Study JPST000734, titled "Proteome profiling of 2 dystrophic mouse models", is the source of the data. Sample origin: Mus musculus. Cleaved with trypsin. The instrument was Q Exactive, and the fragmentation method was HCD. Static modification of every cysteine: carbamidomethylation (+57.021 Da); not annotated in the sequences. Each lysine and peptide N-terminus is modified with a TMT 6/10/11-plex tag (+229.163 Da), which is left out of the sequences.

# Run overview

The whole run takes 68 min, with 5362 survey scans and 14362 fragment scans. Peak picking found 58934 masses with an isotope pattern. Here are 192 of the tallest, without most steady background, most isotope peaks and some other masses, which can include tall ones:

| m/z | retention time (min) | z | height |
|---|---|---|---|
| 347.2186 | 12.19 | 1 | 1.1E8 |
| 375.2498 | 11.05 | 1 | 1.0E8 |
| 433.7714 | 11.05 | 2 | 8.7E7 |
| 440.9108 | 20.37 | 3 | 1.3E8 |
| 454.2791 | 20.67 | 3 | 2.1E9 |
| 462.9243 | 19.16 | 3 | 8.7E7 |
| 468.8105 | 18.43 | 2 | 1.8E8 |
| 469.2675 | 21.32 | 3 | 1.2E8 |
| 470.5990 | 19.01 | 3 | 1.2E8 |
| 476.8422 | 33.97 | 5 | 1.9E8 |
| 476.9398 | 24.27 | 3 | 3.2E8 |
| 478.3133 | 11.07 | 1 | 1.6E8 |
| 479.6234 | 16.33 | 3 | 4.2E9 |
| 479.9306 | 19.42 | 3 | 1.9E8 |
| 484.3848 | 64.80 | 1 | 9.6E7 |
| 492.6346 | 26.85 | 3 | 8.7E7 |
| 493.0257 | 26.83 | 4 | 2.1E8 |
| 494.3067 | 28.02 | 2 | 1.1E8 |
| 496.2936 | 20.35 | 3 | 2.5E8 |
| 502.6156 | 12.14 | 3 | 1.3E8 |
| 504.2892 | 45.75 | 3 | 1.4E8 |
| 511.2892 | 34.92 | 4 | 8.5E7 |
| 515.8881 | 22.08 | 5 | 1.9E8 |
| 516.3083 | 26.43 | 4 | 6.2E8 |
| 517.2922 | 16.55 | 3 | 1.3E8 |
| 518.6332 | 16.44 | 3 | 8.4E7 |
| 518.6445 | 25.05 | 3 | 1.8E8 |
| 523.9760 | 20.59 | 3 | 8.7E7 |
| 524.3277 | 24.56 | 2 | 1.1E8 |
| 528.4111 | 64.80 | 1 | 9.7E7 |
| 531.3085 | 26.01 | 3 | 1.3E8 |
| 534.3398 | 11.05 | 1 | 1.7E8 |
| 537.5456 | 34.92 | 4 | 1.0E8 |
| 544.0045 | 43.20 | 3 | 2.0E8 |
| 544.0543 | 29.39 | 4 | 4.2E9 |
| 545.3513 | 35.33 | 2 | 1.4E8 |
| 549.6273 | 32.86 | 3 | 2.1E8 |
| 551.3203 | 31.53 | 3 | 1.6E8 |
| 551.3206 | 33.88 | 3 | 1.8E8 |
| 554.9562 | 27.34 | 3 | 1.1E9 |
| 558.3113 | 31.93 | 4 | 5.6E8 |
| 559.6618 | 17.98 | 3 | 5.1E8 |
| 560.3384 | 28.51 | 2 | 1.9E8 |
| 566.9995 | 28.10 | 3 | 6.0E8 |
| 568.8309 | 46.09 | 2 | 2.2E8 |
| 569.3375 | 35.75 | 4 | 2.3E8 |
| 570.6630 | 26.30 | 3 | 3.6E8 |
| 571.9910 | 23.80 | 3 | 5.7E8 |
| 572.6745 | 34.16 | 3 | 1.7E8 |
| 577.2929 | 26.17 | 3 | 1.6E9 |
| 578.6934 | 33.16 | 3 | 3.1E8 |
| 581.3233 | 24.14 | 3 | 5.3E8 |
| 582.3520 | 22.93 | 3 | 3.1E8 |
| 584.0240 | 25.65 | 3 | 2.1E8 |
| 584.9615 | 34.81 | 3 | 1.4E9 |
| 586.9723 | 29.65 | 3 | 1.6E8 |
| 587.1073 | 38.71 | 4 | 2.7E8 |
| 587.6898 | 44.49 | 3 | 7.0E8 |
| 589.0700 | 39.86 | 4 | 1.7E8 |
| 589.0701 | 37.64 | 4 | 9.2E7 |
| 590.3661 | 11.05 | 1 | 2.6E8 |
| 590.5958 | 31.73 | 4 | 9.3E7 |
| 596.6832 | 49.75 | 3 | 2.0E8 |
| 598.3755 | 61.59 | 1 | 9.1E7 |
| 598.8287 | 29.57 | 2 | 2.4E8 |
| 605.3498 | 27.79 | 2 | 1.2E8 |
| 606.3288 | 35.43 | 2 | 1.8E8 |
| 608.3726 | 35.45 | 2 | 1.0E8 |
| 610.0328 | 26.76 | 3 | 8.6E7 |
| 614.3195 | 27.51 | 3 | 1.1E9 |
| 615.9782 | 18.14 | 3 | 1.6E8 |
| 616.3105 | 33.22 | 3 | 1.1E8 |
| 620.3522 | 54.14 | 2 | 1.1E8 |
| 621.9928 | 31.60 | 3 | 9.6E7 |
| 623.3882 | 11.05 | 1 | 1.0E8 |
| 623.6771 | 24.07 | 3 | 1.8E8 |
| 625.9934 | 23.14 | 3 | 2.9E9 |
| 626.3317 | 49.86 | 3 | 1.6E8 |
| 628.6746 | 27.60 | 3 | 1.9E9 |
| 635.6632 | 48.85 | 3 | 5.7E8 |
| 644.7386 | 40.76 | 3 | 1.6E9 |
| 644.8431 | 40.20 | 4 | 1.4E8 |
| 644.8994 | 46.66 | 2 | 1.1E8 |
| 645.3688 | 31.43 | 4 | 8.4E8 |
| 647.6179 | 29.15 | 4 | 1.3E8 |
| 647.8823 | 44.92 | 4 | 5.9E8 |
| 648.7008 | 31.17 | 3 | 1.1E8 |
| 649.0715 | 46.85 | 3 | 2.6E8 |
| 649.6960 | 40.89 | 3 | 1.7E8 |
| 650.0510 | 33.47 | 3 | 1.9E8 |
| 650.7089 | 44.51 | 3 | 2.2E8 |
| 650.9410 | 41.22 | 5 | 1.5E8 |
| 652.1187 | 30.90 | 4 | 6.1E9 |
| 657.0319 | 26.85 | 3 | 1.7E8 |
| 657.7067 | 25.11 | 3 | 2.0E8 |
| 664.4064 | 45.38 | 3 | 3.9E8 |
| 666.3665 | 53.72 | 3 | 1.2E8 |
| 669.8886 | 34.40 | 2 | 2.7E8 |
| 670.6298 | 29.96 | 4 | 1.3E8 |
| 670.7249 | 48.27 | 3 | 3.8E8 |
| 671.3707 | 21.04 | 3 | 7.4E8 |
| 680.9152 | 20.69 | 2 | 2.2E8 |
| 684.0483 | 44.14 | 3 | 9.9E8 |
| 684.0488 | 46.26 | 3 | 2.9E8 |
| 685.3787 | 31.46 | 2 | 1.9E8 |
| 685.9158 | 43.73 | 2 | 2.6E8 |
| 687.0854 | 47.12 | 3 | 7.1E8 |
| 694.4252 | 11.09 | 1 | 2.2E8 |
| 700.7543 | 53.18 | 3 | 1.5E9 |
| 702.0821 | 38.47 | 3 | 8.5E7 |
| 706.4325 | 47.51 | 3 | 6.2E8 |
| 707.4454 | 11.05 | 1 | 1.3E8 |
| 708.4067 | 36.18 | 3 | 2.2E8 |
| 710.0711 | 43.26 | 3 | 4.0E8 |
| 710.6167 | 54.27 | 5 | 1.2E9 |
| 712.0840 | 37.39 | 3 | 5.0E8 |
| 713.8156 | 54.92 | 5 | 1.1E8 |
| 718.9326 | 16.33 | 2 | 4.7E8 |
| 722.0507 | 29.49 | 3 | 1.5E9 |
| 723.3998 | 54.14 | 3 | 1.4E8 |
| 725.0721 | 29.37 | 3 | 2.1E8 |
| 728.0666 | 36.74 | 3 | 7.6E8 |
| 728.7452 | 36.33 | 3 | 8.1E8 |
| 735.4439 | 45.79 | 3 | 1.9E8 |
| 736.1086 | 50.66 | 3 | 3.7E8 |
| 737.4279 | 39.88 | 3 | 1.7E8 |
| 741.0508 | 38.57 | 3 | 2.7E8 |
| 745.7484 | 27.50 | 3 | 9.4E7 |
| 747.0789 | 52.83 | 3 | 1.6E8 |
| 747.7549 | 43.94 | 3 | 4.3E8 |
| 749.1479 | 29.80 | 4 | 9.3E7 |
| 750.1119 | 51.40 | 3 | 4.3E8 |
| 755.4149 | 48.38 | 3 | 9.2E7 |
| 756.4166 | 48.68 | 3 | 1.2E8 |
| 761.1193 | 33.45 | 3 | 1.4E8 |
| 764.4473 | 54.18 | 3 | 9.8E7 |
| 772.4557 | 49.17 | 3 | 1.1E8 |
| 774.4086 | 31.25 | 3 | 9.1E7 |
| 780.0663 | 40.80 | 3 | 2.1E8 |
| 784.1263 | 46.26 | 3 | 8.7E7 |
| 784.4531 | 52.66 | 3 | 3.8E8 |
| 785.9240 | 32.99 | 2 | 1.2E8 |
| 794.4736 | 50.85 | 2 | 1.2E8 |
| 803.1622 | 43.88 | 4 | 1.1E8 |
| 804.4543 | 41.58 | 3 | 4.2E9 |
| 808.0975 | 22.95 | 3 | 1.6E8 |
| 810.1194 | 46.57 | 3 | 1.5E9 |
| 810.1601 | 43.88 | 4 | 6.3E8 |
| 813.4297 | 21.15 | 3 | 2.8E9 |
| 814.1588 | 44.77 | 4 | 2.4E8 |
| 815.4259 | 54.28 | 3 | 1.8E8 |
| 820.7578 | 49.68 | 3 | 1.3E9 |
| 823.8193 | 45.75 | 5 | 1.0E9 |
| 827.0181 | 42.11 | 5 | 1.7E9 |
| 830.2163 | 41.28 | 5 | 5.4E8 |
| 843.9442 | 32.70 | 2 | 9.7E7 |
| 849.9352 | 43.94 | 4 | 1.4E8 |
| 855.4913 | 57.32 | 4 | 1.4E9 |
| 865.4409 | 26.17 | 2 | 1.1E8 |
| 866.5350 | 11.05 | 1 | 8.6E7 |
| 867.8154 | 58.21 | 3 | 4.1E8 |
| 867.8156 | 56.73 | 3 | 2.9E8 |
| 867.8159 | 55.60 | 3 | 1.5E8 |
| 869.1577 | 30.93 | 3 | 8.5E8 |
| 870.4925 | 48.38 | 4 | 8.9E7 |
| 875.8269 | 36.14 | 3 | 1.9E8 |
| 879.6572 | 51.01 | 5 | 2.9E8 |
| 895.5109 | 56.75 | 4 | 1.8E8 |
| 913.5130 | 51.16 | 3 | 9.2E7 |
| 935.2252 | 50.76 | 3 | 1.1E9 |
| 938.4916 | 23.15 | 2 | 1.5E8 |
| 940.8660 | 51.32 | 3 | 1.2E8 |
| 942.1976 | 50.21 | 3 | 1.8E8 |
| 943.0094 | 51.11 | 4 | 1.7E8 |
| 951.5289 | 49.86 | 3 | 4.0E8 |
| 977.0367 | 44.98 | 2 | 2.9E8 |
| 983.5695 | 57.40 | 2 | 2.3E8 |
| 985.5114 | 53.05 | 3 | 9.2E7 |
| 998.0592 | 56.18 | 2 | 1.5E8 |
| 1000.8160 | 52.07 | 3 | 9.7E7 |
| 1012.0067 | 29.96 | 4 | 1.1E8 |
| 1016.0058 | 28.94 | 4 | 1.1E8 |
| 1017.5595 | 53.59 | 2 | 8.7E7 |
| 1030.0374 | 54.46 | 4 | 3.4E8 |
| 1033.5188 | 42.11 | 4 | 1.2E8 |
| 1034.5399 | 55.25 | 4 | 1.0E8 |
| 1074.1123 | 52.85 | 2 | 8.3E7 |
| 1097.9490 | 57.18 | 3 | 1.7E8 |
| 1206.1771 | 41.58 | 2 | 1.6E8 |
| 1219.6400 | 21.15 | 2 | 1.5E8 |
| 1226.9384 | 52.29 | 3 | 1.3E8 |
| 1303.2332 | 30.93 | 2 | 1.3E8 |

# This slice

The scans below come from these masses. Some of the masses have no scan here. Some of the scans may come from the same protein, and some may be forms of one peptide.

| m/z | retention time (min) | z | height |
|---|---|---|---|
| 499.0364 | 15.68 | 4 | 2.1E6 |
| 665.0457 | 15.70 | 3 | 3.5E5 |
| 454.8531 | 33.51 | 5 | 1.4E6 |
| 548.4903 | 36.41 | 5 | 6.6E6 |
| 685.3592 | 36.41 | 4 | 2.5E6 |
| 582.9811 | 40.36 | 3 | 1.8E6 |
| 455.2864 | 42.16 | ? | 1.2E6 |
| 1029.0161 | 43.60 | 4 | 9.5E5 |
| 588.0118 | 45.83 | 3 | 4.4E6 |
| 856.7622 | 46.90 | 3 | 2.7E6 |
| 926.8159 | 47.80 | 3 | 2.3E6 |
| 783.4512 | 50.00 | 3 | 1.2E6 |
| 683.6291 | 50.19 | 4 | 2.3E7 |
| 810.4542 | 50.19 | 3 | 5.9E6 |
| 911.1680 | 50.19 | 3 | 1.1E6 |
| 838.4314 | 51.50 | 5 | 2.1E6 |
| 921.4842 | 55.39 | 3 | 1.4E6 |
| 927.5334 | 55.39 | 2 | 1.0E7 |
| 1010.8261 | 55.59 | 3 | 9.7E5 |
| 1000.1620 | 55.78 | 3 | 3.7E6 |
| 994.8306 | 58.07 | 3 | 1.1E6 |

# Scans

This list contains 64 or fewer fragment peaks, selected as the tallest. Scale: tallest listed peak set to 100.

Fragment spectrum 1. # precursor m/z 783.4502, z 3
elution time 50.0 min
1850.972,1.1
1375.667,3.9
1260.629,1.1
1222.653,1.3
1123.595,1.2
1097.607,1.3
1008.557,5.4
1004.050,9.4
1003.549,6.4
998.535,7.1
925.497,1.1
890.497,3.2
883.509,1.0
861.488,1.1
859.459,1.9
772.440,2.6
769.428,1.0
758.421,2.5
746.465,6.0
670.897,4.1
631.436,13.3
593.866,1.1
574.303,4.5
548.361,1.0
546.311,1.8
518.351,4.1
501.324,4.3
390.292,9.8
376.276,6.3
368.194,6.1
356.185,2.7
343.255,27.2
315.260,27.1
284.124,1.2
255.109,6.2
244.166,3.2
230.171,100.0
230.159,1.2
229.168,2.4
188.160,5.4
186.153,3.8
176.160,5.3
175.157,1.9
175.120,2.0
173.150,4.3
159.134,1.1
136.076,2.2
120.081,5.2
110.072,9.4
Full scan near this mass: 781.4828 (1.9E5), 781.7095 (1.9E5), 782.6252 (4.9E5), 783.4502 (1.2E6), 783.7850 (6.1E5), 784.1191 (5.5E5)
Suggested sequence: no confident match

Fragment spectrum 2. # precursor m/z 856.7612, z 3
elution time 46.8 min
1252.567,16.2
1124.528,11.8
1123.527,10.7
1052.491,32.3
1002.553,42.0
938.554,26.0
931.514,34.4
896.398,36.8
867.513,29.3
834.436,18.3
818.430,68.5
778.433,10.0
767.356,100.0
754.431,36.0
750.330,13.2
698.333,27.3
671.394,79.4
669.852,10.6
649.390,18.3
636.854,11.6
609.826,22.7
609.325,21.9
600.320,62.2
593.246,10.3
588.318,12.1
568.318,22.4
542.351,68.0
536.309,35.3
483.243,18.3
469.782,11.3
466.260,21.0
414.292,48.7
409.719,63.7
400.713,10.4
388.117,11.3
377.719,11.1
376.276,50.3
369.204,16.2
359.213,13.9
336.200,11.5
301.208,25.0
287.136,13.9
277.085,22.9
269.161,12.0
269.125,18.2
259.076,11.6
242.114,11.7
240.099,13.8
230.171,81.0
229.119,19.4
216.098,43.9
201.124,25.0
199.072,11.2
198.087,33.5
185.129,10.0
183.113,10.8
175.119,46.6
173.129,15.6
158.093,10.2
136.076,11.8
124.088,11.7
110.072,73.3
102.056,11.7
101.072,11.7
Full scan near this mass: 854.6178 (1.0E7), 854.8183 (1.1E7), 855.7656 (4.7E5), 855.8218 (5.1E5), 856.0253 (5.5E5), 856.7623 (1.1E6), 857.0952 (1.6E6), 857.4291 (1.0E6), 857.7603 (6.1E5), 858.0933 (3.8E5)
Suggested sequence: ALQEM(+15.99)LANTVEAGVES(-18.01)SQGGGHR
Estimated confidence: fairly high, 85%
Source protein: Ryanodine receptor 1 (Ryr1, E9PZQ0)
What each peak is: 101.07 = Q immonium | 102.06 = E immonium | 110.07 = H immonium | 158.09 = y1-NH3 | 173.13 = int(TV-CO) | 175.12 = y1 | 183.11 = int(TV-H2O) | 185.13 = int(LA) | 198.09 = int(NT-H2O) | 199.07 = int(ES(-18.01)) | 201.12 = int(TV) | 216.10 = int(NT) | 229.12 = int(VE) | 230.17 = tag ion | 259.08 = int(EM(+15.99)-H2O) | 269.13 = int(ANT-H2O) | 277.09 = int(EM(+15.99)) | 287.14 = int(ANT) | 301.21 = b1 | 369.20 = y3 | 414.29 = b2 | 483.24 = y5 | 542.35 = b3 | 671.39 = b4 | 698.33 = y7 | 750.33 = y8-NH3 | 754.43 = b5-CH4SO | 767.36 = y8 | 818.43 = b5 | 867.51 = b6-CH4SO | 896.40 = y9 | 931.51 = b6 | 938.55 = b7-CH4SO | 1002.55 = b7 | 1052.49 = y11 | 1123.53 = y12 | 1124.53 = y12 isotope | 1252.57 = y13

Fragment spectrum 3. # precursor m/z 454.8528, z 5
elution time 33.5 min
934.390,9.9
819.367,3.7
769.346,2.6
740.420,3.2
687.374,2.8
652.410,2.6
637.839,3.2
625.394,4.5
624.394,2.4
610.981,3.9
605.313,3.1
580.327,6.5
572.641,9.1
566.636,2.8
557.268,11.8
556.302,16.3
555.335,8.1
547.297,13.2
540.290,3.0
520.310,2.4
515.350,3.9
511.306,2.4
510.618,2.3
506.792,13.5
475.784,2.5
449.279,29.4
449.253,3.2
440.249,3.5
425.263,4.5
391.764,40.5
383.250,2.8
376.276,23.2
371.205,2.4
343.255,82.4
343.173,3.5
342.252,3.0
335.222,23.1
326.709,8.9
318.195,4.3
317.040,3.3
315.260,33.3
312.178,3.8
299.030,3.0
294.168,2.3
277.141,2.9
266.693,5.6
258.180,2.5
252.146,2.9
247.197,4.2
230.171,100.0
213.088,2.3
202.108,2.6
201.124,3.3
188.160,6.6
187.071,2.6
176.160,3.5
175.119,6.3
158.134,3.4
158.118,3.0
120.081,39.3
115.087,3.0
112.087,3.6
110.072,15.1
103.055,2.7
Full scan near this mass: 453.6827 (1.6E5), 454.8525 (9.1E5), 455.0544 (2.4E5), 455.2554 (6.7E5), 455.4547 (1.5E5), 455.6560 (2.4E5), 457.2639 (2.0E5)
Suggested sequence: IPDGERVDFDDIHRK
Estimated confidence: high, 99%
Source protein: Troponin T, cardiac muscle (Tnnt2, P50752)
What each peak is: 110.07 = H immonium | 112.09 = R-NH3 immonium | 120.08 = F immonium | 187.07 = int(GE) | 213.09 = int(PD) | 230.17 = tag ion | 258.18 = y2-NH3^2 | 266.69 = y2^2 | 294.17 = int(HR) | 315.26 = a1 | 326.71 = y3-NH3^2 | 335.22 = y3^2 | 343.17 = int(GER) | 343.26 = b1 | 371.21 = int(RVD) | 376.28 = y1 | 383.25 = y4-NH3^2 | 391.76 = y4^2 | 440.25 = b6-H2O^2 | 449.25 = b6^2 | 449.28 = y5^2 | 506.79 = y6^2 | 510.62 = y10^3 | 515.35 = y2-NH3 | 547.30 = b8-H2O^2 | 555.34 = b3 | 556.30 = b8^2 | 572.64 = y12^3 | 580.33 = y7^2 | 610.98 = y13^3 | 637.84 = y8^2 | 652.41 = y3-NH3 | 687.37 = y9^2

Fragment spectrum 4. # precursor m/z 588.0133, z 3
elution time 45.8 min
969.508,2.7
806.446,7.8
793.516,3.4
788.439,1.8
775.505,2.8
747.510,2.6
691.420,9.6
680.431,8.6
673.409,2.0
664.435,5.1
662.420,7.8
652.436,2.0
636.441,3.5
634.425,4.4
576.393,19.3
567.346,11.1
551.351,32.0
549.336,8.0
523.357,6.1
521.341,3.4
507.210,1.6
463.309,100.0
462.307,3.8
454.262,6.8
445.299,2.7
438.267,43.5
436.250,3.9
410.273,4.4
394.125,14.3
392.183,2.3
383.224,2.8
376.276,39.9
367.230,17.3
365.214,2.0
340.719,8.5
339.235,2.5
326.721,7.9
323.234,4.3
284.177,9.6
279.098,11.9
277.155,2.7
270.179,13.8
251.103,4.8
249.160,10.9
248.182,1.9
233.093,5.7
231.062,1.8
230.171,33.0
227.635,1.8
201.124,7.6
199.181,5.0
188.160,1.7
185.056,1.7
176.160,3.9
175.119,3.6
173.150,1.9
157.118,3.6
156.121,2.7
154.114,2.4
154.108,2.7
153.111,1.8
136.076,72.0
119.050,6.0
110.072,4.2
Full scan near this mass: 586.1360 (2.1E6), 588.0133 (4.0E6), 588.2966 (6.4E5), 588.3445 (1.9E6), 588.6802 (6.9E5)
Suggested sequence: H(+15.99)ALIIYDDLSK
Estimated confidence: medium, 70%
Source protein: ATP synthase F(1) complex subunit alpha, mitochondrial (Atp5f1a, Q03265), if the peptide is right
What each peak is: 110.07 = H immonium | 136.08 = Y immonium | 201.12 = int(LS) | 227.64 = b2^2 | 230.17 = tag ion | 231.06 = int(DD) | 249.16 = int(IY-CO) | 251.10 = int(YD-CO) | 277.16 = int(IY) | 279.10 = int(YD) | 284.18 = b3^2 | 340.72 = b4^2 | 376.28 = y1 | 383.22 = b1 | 392.18 = int(IYD) | 394.13 = int(YDD) | 436.25 = b2-H2O | 445.30 = y2-H2O | 454.26 = b2 | 463.31 = y2 | 507.21 = int(IYDD) | 549.34 = b3-H2O | 567.35 = b3 | 576.39 = y3 | 652.44 = a4 | 662.42 = b4-H2O | 673.41 = y4-H2O | 680.43 = b4 | 691.42 = y4 | 775.51 = b5-H2O | 788.44 = y5-H2O | 793.52 = b5 | 806.45 = y5 | 969.51 = y6

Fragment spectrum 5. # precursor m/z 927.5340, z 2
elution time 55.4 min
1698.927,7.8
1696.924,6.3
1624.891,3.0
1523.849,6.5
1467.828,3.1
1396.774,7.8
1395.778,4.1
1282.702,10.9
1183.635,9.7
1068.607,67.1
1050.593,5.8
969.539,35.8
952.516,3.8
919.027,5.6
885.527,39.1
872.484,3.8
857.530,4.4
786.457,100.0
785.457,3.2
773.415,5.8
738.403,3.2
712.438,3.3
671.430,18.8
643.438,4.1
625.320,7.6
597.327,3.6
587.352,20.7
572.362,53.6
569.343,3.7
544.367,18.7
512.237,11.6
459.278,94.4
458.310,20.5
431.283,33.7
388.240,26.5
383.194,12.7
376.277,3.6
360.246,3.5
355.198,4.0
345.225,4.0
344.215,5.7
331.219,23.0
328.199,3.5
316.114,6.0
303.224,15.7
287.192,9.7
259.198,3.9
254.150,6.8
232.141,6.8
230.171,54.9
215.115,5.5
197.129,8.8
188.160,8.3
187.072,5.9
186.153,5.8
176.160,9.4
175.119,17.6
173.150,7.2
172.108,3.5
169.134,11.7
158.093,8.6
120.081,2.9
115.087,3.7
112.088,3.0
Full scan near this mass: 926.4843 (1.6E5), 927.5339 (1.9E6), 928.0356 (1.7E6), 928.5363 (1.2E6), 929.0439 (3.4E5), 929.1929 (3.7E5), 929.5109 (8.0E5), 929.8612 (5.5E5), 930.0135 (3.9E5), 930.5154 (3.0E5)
Suggested sequence: TGAIVDVPVGEELLGR
Estimated confidence: high, 99%
Source protein: ATP synthase F(1) complex subunit alpha, mitochondrial (Atp5f1a, Q03265)
What each peak is: 112.09 = R-NH3 immonium | 158.09 = y1-NH3 | 169.13 = int(VP-CO) | 175.12 = y1 | 187.07 = int(GE) | 197.13 = int(VP) | 215.12 = y2-NH3 | 230.17 = tag ion | 232.14 = y2 | 254.15 = int(PVG) | 303.22 = a1 | 316.11 = int(GEE) | 328.20 = y3-NH3 | 331.22 = b1 | 345.23 = y3 | 360.25 = a2 | 383.19 = int(PVGE) | 388.24 = b2 | 431.28 = a3 | 458.31 = y4 | 459.28 = b3 | 512.24 = int(PVGEE) | 544.37 = a4 | 569.34 = y5-H2O | 572.36 = b4 | 587.35 = y5 | 625.32 = int(PVGEEL) | 643.44 = a5 | 671.43 = b5 | 773.42 = y7 | 786.46 = b6 | 857.53 = a7 | 872.48 = y8 | 885.53 = b7 | 919.03 = p-NH3^2 | 952.52 = y9-NH3 | 969.54 = y9 | 1050.59 = y10-H2O | 1068.61 = y10 | 1183.64 = y11 | 1282.70 = y12 | 1395.78 = y13 | 1523.85 = y15

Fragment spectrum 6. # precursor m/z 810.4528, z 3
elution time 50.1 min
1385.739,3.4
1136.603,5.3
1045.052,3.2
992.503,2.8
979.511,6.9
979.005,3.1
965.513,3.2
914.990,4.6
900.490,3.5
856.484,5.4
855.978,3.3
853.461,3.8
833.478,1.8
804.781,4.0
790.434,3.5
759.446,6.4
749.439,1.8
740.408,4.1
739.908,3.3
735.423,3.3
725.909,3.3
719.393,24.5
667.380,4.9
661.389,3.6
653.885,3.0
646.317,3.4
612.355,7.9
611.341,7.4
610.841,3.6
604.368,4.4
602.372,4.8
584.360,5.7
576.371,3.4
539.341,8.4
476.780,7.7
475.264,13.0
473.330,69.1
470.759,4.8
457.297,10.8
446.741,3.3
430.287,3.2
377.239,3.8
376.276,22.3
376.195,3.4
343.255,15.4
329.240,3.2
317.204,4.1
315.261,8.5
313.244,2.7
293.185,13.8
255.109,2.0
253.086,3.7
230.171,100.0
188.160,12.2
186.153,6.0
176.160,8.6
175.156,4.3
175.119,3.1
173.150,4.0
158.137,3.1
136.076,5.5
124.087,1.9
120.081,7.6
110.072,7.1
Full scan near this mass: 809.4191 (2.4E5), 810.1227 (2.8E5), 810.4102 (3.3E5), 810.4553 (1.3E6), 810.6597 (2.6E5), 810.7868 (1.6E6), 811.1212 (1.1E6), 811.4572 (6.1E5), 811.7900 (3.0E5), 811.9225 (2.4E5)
Suggested sequence: LNFDLCKETTFEPK
Estimated confidence: high, 99%
Source protein: Myosin-binding protein C, slow-type (Mybpc1, Q6P6L5)
What each peak is: 120.08 = F immonium | 230.17 = tag ion | 315.26 = a1 | 343.26 = b1 | 376.28 = y1 | 457.30 = b2 | 473.33 = y2 | 576.37 = a3 | 584.36 = y3-H2O | 602.37 = y3 | 604.37 = b3 | 719.39 = b4 | 739.91 = b8^2 | 740.41 = b8^2 isotope | 749.44 = y4 | 790.43 = b9^2 | 804.78 = p-NH3^3 | 855.98 = y10^2 | 856.48 = y10^2 isotope | 979.01 = b12^2 | 979.51 = b12^2 isotope | 992.50 = b6

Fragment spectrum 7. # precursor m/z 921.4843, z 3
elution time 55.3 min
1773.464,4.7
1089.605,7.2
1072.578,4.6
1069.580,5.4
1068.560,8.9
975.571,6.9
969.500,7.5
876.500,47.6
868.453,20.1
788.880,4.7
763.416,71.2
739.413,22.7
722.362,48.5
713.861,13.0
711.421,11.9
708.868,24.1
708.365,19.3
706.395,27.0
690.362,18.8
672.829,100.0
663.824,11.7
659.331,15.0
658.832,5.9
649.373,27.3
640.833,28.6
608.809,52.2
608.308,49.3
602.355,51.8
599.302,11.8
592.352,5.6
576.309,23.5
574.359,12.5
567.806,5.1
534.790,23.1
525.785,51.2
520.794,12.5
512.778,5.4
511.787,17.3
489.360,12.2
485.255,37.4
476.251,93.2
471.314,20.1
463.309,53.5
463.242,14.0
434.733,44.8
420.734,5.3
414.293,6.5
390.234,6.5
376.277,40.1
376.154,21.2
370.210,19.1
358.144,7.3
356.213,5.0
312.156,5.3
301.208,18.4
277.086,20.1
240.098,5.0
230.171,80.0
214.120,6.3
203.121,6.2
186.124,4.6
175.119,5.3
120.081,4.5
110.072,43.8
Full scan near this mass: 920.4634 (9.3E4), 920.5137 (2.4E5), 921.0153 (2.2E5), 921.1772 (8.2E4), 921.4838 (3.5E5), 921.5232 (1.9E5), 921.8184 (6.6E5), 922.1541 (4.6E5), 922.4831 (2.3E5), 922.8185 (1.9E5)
Suggested sequence: ALGMHETVM(+15.99)EVMVNVLGGGESK
Estimated confidence: high, 99%
Source protein: Ryanodine receptor 1 (Ryr1, E9PZQ0) (or a close relative)
What each peak is: 110.07 = H immonium | 186.12 = int(VN-CO) | 214.12 = int(VN) | 230.17 = tag ion | 277.09 = int(M(+15.99)E) | 301.21 = b1 | 358.14 = int(VM(+15.99)E-H2O) | 370.21 = b5^2 | 376.15 = int(VM(+15.99)E) | 376.28 = y1 | 414.29 = b2 | 434.73 = b6^2 | 463.31 = y2 | 471.31 = b3 | 476.25 = b7-H2O^2 | 485.26 = b7^2 | 525.79 = b8-H2O^2 | 534.79 = b8^2 | 574.36 = a4 | 592.35 = y3 | 599.30 = b9-H2O^2 | 602.36 = b4 | 608.31 = b9^2 | 608.81 = b9^2 isotope | 649.37 = y4 | 663.82 = b10-H2O^2 | 672.83 = b10^2 | 706.40 = y5 | 711.42 = a5 | 722.36 = b11^2 | 739.41 = b5 | 763.42 = y6 | 868.45 = b6 | 876.50 = y7 | 969.50 = b7 | 975.57 = y8 | 1072.58 = y9-NH3 | 1089.61 = y9

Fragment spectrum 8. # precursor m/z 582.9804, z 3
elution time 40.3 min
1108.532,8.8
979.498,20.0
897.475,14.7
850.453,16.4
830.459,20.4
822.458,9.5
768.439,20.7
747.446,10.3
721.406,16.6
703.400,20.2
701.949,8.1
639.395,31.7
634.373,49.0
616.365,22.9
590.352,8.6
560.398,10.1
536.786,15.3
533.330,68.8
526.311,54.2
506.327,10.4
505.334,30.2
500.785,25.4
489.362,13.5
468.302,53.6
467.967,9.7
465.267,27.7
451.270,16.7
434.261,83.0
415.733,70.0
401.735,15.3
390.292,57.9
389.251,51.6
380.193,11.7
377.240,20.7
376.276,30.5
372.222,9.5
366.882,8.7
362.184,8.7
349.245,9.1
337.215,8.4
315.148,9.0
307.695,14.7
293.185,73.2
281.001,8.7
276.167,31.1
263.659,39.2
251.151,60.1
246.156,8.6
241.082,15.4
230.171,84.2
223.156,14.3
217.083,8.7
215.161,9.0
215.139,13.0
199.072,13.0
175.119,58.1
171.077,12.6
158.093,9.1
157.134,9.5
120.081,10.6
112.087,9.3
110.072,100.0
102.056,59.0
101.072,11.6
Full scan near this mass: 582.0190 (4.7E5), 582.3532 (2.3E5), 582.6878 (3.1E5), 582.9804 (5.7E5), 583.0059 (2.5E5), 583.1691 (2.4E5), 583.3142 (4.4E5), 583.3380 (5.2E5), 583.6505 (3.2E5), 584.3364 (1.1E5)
Suggested sequence: FGVTSEEELHLTR
Estimated confidence: high, 99%
Source protein: Ryanodine receptor 1 (Ryr1, E9PZQ0)
What each peak is: 102.06 = E immonium | 110.07 = H immonium | 112.09 = R-NH3 immonium | 120.08 = F immonium | 158.09 = y1-NH3 | 175.12 = y1 | 199.07 = int(SE-H2O) | 215.14 = int(LT) | 217.08 = int(SE) | 223.16 = int(LH-CO) | 230.17 = tag ion | 251.15 = int(LH) | 263.66 = y4^2 | 276.17 = y2 | 349.25 = a1 | 362.18 = int(ELH-H2O) | 372.22 = y3-NH3 | 377.24 = b1 | 380.19 = int(ELH) | 389.25 = y3 | 434.26 = b2 | 505.33 = a3 | 526.31 = y4 | 533.33 = b3 | 616.37 = b4-H2O | 634.37 = b4 | 639.40 = y5 | 703.40 = b5-H2O | 721.41 = b5 | 768.44 = y6 | 822.46 = a6 | 850.45 = b6 | 897.48 = y7 | 979.50 = b7 | 1108.53 = b8

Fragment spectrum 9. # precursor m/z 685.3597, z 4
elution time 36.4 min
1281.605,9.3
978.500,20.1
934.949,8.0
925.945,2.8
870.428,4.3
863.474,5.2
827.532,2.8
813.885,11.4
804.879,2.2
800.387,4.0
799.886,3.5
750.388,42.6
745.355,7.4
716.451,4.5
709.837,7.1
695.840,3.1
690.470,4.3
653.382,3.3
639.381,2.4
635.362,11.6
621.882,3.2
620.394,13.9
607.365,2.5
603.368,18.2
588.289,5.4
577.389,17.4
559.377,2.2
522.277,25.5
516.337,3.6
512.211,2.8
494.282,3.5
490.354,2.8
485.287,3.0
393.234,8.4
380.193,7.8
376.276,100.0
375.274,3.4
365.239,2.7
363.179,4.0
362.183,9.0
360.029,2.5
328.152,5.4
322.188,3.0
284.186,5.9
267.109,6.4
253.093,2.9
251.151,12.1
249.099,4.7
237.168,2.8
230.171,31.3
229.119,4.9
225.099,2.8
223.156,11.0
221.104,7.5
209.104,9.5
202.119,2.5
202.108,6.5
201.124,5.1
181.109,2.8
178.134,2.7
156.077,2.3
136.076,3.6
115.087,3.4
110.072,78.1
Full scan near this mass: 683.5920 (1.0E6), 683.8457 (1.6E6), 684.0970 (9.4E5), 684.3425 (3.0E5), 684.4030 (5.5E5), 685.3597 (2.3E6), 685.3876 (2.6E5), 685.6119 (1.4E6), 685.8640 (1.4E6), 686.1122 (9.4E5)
Suggested sequence: YEIDLDTSDHAHLEHISRK with an M+1 precursor
Estimated confidence: fairly high, 90%
Source protein: ATP-dependent 6-phosphofructokinase, muscle type (Pfkm, P47857)
What each peak is: 110.07 = H immonium | 136.08 = Y immonium | 181.11 = int(HA-CO) | 201.12 = int(IS) | 209.10 = int(HA) | 223.16 = int(HL-CO) | 225.10 = int(DH-CO) | 229.12 = int(ID) | 230.17 = tag ion | 249.10 = int(EH-H2O) | 251.15 = int(HL) | 253.09 = int(DH) | 267.11 = int(EH) | 322.19 = int(AHL) | 362.18 = int(HLE-H2O) | 365.24 = a1 | 376.28 = y1 | 380.19 = int(HLE) | 393.23 = b1 | 494.28 = a2 | 522.28 = b2 | 607.37 = a3 | 635.36 = b3 | 709.84 = b10^2 | 745.36 = b11^2 | 750.39 = b4 | 804.88 = b12-H2O^2 | 813.89 = b12^2 | 863.47 = b5 | 870.43 = b13^2 | 925.95 = b14-H2O^2 | 934.95 = b14^2 | 978.50 = b6 | 1281.61 = b9

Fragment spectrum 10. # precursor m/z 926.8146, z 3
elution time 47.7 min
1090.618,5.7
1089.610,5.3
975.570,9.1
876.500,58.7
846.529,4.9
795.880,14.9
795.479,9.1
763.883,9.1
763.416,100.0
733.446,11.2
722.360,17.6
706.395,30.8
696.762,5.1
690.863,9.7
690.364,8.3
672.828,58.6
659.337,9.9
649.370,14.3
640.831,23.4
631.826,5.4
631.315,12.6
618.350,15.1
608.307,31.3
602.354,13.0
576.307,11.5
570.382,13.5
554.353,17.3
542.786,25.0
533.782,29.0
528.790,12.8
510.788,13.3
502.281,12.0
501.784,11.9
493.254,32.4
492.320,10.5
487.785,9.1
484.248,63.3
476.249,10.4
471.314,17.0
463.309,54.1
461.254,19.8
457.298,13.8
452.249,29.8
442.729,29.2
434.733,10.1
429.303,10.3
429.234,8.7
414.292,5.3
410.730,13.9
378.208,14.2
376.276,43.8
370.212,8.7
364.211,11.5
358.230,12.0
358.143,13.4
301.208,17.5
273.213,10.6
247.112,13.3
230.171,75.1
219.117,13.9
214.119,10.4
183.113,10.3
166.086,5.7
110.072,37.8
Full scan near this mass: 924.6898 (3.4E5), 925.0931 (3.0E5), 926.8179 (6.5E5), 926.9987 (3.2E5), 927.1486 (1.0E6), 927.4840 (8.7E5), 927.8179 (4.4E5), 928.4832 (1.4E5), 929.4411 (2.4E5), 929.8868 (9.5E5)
Compared with scan 7, this peptide measures about 15.99 Da heavier. Recurring here: scan 7's y1, y2, y4, y5, y6, y7, y8 and y9. Shifted by that mass, divided by the ion's charge: that scan's b4 to 618.35, b5^2 to 378.21, b6^2 to 442.73, b7^2 to 493.25, b8^2 to 542.79.
Suggested sequence: ALGM(+15.99)HETVMEVM(+15.99)VNVLGGGESK
Estimated confidence: high, 99%
Source protein: Ryanodine receptor 1 (Ryr1, E9PZQ0) (or a close relative)
What each peak is: 110.07 = H immonium | 214.12 = int(VN) | 219.12 = int(VM(+15.99)-CO) | 230.17 = tag ion | 247.11 = int(VM(+15.99)) | 273.21 = a1 | 301.21 = b1 | 376.28 = y1 | 378.21 = b5^2 | 414.29 = b2 | 442.73 = b6^2 | 463.31 = y2 | 471.31 = b3 | 484.25 = b7-H2O^2 | 493.25 = b7^2 | 533.78 = b8-H2O^2 | 542.79 = b8^2 | 554.35 = b4-CH4SO | 608.31 = b9^2 | 618.35 = b4 | 649.37 = y4 | 672.83 = b10^2 | 706.40 = y5 | 722.36 = b11^2 | 763.42 = y6 | 795.88 = b12^2 | 876.50 = y7 | 975.57 = y8 | 1089.61 = y9 | 1090.62 = y9 isotope

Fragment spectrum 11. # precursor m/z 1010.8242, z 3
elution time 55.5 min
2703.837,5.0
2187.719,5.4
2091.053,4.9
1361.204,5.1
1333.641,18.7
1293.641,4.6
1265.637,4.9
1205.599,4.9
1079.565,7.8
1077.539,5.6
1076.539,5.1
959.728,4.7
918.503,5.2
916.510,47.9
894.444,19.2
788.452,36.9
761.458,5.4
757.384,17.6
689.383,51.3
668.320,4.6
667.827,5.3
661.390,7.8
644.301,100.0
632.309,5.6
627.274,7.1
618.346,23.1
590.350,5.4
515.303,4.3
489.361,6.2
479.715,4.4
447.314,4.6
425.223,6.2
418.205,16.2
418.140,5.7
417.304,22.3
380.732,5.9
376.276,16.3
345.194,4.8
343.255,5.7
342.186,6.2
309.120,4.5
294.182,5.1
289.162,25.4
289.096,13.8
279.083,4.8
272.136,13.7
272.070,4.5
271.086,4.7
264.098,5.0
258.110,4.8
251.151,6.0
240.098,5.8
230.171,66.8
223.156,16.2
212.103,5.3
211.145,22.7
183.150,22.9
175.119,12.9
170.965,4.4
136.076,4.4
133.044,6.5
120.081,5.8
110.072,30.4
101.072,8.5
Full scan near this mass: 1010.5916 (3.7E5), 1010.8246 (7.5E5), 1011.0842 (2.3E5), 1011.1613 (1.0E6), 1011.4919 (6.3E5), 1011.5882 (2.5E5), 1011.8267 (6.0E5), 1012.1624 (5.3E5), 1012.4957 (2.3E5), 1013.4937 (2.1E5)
Suggested sequence: LGW(+31.99)AVQCQEPLMMM(+15.99)ALHIPEENR
Estimated confidence: low, 40%
Other possibilities: LGW(+31.99)AVQCQEPLMM(+15.99)MALHIPEENR (very low, 30%); LGW(+31.99)AVQCQEPLM(+15.99)MMALHIPEENR (very low, 20%)
The doubt is over which residue is modified.
Source protein: Ryanodine receptor 1 (Ryr1, E9PZQ0)
What each peak is for the leading candidate: 101.07 = Q immonium | 110.07 = H immonium | 133.04 = C(cam) immonium | 175.12 = y1 | 183.15 = int(PL-CO) | 211.15 = int(PL) | 223.16 = int(LH-CO) | 230.17 = tag ion | 240.10 = int(QE-H2O) | 251.15 = int(LH) | 258.11 = int(QE) | 272.14 = y2-NH3 | 279.08 = int(MM(+15.99)) | 289.10 = int(QC) | 289.16 = y2 | 342.19 = int(PLM) | 343.26 = b1 | 418.14 = int(CQE) | 418.21 = y3 | 590.35 = a3 | 618.35 = b3 | 627.27 = y5-NH3 | 644.30 = y5 | 661.39 = a4 | 689.38 = b4 | 757.38 = y6 | 788.45 = b5 | 894.44 = y7 | 916.51 = b6 | 1076.54 = b7 | 1077.54 = b7 isotope | 1333.64 = b9

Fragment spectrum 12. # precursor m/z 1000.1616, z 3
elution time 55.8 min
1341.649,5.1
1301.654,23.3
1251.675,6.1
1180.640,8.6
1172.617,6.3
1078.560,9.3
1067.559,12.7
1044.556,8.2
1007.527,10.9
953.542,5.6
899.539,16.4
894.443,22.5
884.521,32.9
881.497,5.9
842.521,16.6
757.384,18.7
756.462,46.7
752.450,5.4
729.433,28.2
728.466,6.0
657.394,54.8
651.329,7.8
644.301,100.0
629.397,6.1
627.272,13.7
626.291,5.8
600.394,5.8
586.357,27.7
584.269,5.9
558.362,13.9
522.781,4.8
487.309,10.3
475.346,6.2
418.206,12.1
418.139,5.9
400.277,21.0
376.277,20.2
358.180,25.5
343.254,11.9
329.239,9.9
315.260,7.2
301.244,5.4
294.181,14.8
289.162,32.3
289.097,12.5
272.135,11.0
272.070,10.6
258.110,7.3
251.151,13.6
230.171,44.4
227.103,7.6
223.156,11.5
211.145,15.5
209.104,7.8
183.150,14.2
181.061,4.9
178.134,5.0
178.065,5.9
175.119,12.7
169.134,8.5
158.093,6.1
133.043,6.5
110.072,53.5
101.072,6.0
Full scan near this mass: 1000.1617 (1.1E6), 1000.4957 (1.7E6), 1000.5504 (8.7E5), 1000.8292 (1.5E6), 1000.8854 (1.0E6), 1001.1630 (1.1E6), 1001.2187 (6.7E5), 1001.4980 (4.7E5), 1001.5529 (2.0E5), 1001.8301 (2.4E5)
Suggested sequence: LGWAVQCQEPLMMM(+15.99)ALHIPEENR
Estimated confidence: low, 40%
Other possibilities: LGWAVQCQEPLMM(+15.99)MALHIPEENR (very low, 35%); LGWAVQCQEPLM(+15.99)MMALHIPEENR (very low, 25%)
The doubt is over which residue is modified.
Source protein: Ryanodine receptor 1 (Ryr1, E9PZQ0)
What each peak is for the leading candidate: 101.07 = Q immonium | 110.07 = H immonium | 133.04 = C(cam) immonium | 158.09 = y1-NH3 | 175.12 = y1 | 183.15 = int(PL-CO) | 211.15 = int(PL) | 223.16 = int(LH-CO) | 227.10 = int(EP) | 230.17 = tag ion | 251.15 = int(LH) | 258.11 = int(QE) | 272.14 = y2-NH3 | 289.10 = int(QC) | 289.16 = y2 | 315.26 = a1 | 343.25 = b1 | 400.28 = b2 | 418.14 = int(CQE) | 418.21 = y3 | 558.36 = a3 | 586.36 = b3 | 626.29 = y5-H2O | 627.27 = y5-NH3 | 629.40 = a4 | 644.30 = y5 | 657.39 = b4 | 728.47 = a5 | 756.46 = b5 | 757.38 = y6 | 884.52 = b6 | 894.44 = y7 | 1007.53 = y8 | 1044.56 = b7 | 1078.56 = y9 | 1172.62 = b8 | 1301.65 = b9
Probably mixed in: VASIEIGPVSGQIMHAIGEEGGYVK/3 at m/z 1000.55, with 376.28 = y1 | 475.35 = y2 | 487.31 = b3 | 600.39 = b4 | 729.43 = b5 | 752.45 = y5 | 842.52 = b6 | 881.50 = y6 | 899.54 = b7 | 1067.56 = y8 | 1180.64 = y9 | 1251.68 = y10

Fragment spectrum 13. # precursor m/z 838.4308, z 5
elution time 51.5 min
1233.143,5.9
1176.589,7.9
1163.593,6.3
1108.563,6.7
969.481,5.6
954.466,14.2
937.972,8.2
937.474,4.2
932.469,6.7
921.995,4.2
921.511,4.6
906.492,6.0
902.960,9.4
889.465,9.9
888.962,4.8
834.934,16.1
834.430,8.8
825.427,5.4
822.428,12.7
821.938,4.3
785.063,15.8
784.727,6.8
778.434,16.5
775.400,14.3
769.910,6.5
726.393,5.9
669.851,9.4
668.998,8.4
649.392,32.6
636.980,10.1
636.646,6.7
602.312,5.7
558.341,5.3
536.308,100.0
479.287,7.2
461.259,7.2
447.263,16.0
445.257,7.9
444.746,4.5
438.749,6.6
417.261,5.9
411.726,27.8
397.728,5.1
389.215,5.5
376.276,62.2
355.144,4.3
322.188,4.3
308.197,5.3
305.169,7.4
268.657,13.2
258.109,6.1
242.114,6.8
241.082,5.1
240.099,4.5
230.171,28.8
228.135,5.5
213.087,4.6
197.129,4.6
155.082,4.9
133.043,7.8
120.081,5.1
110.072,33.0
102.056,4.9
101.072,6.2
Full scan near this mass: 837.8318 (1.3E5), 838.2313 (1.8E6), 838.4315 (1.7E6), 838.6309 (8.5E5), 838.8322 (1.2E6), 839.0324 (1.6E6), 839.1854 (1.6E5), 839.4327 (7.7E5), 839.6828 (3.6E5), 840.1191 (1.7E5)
Suggested sequence: no confident match

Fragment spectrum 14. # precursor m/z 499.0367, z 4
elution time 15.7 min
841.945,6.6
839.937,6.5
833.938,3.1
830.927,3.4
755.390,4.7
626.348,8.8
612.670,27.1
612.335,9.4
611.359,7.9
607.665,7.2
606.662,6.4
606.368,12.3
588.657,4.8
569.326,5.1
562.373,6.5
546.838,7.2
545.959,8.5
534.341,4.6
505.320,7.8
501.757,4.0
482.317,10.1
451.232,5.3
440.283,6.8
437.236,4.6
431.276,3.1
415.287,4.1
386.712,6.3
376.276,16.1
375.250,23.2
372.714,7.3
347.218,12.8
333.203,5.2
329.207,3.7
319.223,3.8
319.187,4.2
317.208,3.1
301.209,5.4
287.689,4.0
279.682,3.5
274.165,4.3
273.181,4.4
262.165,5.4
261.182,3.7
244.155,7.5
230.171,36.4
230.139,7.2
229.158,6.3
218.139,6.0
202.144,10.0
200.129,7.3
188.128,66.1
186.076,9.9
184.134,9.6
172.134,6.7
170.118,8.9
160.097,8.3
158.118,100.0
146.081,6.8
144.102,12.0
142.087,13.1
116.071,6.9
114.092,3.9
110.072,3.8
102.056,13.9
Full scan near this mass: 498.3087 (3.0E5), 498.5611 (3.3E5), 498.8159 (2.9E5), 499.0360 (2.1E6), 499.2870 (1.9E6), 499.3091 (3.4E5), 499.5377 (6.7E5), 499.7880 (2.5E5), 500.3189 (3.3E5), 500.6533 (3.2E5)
Suggested sequence: AREGEEEKTEK
Estimated confidence: high, 99%
Source protein: Ryanodine receptor 1 (Ryr1, E9PZQ0)
What each peak is: 102.06 = E immonium | 229.16 = b2^2 | 230.17 = tag ion | 244.16 = y2-H2O^2 | 301.21 = b1 | 376.28 = y1 | 386.71 = b5^2 | 440.28 = b2-NH3 | 451.23 = b6^2 | 482.32 = y4^2 | 505.32 = y2 | 546.84 = y5^2 | 569.33 = b3-NH3 | 606.37 = y3 | 611.36 = y6^2 | 626.35 = b4-NH3 | 755.39 = b5-NH3

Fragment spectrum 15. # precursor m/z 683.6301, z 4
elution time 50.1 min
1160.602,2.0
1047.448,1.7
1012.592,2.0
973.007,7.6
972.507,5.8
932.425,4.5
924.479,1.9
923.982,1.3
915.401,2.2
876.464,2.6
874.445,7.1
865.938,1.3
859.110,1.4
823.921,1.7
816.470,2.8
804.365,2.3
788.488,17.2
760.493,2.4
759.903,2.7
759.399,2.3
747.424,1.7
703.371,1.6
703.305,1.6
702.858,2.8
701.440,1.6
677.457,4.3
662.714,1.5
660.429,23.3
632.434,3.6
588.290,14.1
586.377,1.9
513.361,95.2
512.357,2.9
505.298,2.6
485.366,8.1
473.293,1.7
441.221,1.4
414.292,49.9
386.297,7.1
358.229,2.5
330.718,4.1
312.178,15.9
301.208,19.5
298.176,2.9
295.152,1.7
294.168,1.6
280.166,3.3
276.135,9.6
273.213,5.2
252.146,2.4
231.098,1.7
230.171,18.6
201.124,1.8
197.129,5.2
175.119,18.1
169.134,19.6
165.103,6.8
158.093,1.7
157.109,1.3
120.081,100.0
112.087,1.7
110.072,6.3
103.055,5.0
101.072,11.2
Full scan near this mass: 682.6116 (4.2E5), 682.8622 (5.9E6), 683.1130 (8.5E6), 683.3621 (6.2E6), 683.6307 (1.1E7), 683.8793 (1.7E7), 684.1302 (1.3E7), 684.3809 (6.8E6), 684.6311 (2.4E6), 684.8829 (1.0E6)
Suggested sequence: ALVFQPVTELKDQTDFEHR
Estimated confidence: high, 99%
Source protein: ATP-dependent 6-phosphofructokinase, muscle type (Pfkm, P47857)
What each peak is: 101.07 = Q immonium | 110.07 = H immonium | 112.09 = R-NH3 immonium | 120.08 = F immonium | 157.11 = y1-H2O | 158.09 = y1-NH3 | 169.13 = int(PV-CO) | 175.12 = y1 | 197.13 = int(PV) | 201.12 = int(VT) | 230.17 = tag ion | 231.10 = int(TE) | 273.21 = a1 | 276.14 = int(FQ) | 280.17 = int(PVT-H2O) | 294.17 = y2-H2O | 295.15 = y2-NH3 | 298.18 = int(PVT) | 301.21 = b1 | 312.18 = y2 | 386.30 = a2 | 414.29 = b2 | 441.22 = y3 | 473.29 = int(KD) | 485.37 = a3 | 513.36 = b3 | 586.38 = int(LKD) | 588.29 = y4 | 632.43 = a4 | 660.43 = b4 | 701.44 = int(TELK) | 702.86 = y9^2 | 759.40 = y10^2 | 759.90 = y10^2 isotope | 760.49 = a5 | 788.49 = b5 | 804.37 = y6 | 823.92 = y11^2 | 865.94 = y12-NH3^2 | 874.45 = y12^2 | 915.40 = y7-NH3 | 923.98 = y13^2 | 924.48 = y13^2 isotope | 932.43 = y7 | 972.51 = y14^2 | 973.01 = y14^2 isotope | 1047.45 = y8

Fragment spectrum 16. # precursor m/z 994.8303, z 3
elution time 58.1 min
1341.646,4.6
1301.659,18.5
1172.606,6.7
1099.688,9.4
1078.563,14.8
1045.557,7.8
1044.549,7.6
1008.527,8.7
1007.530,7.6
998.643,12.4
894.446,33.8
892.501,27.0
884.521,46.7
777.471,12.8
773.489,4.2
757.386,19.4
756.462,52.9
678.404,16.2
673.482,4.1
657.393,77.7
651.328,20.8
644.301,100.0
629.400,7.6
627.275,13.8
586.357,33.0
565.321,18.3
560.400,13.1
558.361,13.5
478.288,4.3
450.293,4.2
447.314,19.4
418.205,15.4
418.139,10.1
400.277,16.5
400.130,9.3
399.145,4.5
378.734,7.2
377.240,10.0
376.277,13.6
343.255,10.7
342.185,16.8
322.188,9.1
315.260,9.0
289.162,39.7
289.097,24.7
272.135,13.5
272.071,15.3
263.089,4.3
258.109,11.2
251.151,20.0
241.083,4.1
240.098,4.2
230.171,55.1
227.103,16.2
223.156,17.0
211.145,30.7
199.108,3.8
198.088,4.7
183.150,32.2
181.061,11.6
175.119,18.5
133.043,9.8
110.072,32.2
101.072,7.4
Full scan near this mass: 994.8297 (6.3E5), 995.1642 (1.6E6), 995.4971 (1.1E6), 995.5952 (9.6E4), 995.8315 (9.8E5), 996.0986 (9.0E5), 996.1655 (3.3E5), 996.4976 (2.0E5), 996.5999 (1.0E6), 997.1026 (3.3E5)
Suggested sequence: LGWAVQCQEPLMMMALHIPEENR
Estimated confidence: high, 99%
Source protein: Ryanodine receptor 1 (Ryr1, E9PZQ0)
What each peak is: 101.07 = Q immonium | 110.07 = H immonium | 133.04 = C(cam) immonium | 175.12 = y1 | 183.15 = int(PL-CO) | 199.11 = int(EP-CO) | 211.15 = int(PL) | 223.16 = int(LH-CO) | 227.10 = int(EP) | 230.17 = tag ion | 240.10 = int(QE-H2O) | 251.15 = int(LH) | 258.11 = int(QE) | 263.09 = int(MM) | 272.14 = y2-NH3 | 289.10 = int(QC) | 289.16 = y2 | 315.26 = a1 | 322.19 = int(ALH) | 342.19 = int(PLM) | 343.26 = b1 | 400.13 = int(CQE-H2O) | 400.28 = b2 | 418.14 = int(CQE) | 418.21 = y3 | 558.36 = a3 | 586.36 = b3 | 627.28 = y5-NH3 | 629.40 = a4 | 644.30 = y5 | 657.39 = b4 | 756.46 = b5 | 757.39 = y6 | 884.52 = b6 | 894.45 = y7 | 1007.53 = y8 | 1008.53 = y8 isotope | 1044.55 = b7 | 1045.56 = b7 isotope | 1078.56 = y9 | 1172.61 = b8 | 1301.66 = b9

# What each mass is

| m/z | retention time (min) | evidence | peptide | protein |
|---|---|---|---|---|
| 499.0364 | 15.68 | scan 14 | AREGEEEKTEK | Ryr1 |
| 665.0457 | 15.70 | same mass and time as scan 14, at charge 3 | AREGEEEKTEK | Ryr1 |
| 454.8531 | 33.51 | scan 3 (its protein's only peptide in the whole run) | IPDGERVDFDDIHRK | Tnnt2 (rests on one peptide) |
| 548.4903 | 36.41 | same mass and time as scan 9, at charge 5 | YEIDLDTSDHAHLEHISRK with an M+1 precursor | Pfkm |
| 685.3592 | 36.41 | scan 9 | YEIDLDTSDHAHLEHISRK with an M+1 precursor | Pfkm |
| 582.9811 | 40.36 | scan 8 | FGVTSEEELHLTR | Ryr1 |
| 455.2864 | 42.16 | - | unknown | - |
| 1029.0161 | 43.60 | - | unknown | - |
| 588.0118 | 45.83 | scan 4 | H(+15.99)ALIIYDDLSK (uncertain) | Atp5f1a, if the peptide is right |
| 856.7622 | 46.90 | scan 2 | ALQEM(+15.99)LANTVEAGVES(-18.01)SQGGGHR | Ryr1 |
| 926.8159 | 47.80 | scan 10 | ALGM(+15.99)HETVMEVM(+15.99)VNVLGGGESK | Ryr1 (or a close relative) |
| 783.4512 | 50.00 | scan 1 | unknown | - |
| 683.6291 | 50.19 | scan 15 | ALVFQPVTELKDQTDFEHR | Pfkm |
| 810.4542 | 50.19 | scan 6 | LNFDLCKETTFEPK | Mybpc1 |
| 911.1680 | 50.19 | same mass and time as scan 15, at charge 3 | ALVFQPVTELKDQTDFEHR | Pfkm |
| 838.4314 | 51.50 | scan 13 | unknown | - |
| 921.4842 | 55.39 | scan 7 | ALGMHETVM(+15.99)EVMVNVLGGGESK | Ryr1 (or a close relative) |
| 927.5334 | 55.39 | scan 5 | TGAIVDVPVGEELLGR | Atp5f1a |
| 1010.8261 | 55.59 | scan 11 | LGW(+31.99)AVQCQEPLMMM(+15.99)ALHIPEENR (site uncertain) | Ryr1 |
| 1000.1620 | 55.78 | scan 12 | LGWAVQCQEPLMMM(+15.99)ALHIPEENR (site uncertain) | Ryr1 |
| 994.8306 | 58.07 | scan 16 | LGWAVQCQEPLMMMALHIPEENR | Ryr1 |

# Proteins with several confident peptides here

- Scans 2, 7, 8, 10, 11, 12, 14 and 16: 5 peptides of Ryanodine receptor 1 (Ryr1, E9PZQ0). These scans cover residues 78-100, 1625-1647, 2201-2222, 2665-2677 and 2827-2837 of its 5035 residues. 1 of the peptides could also come from a close relative.
- Scans 9 and 15: 2 peptides of ATP-dependent 6-phosphofructokinase, muscle type (Pfkm, P47857). These scans cover residues 717-735 and 755-773 of its 780 residues.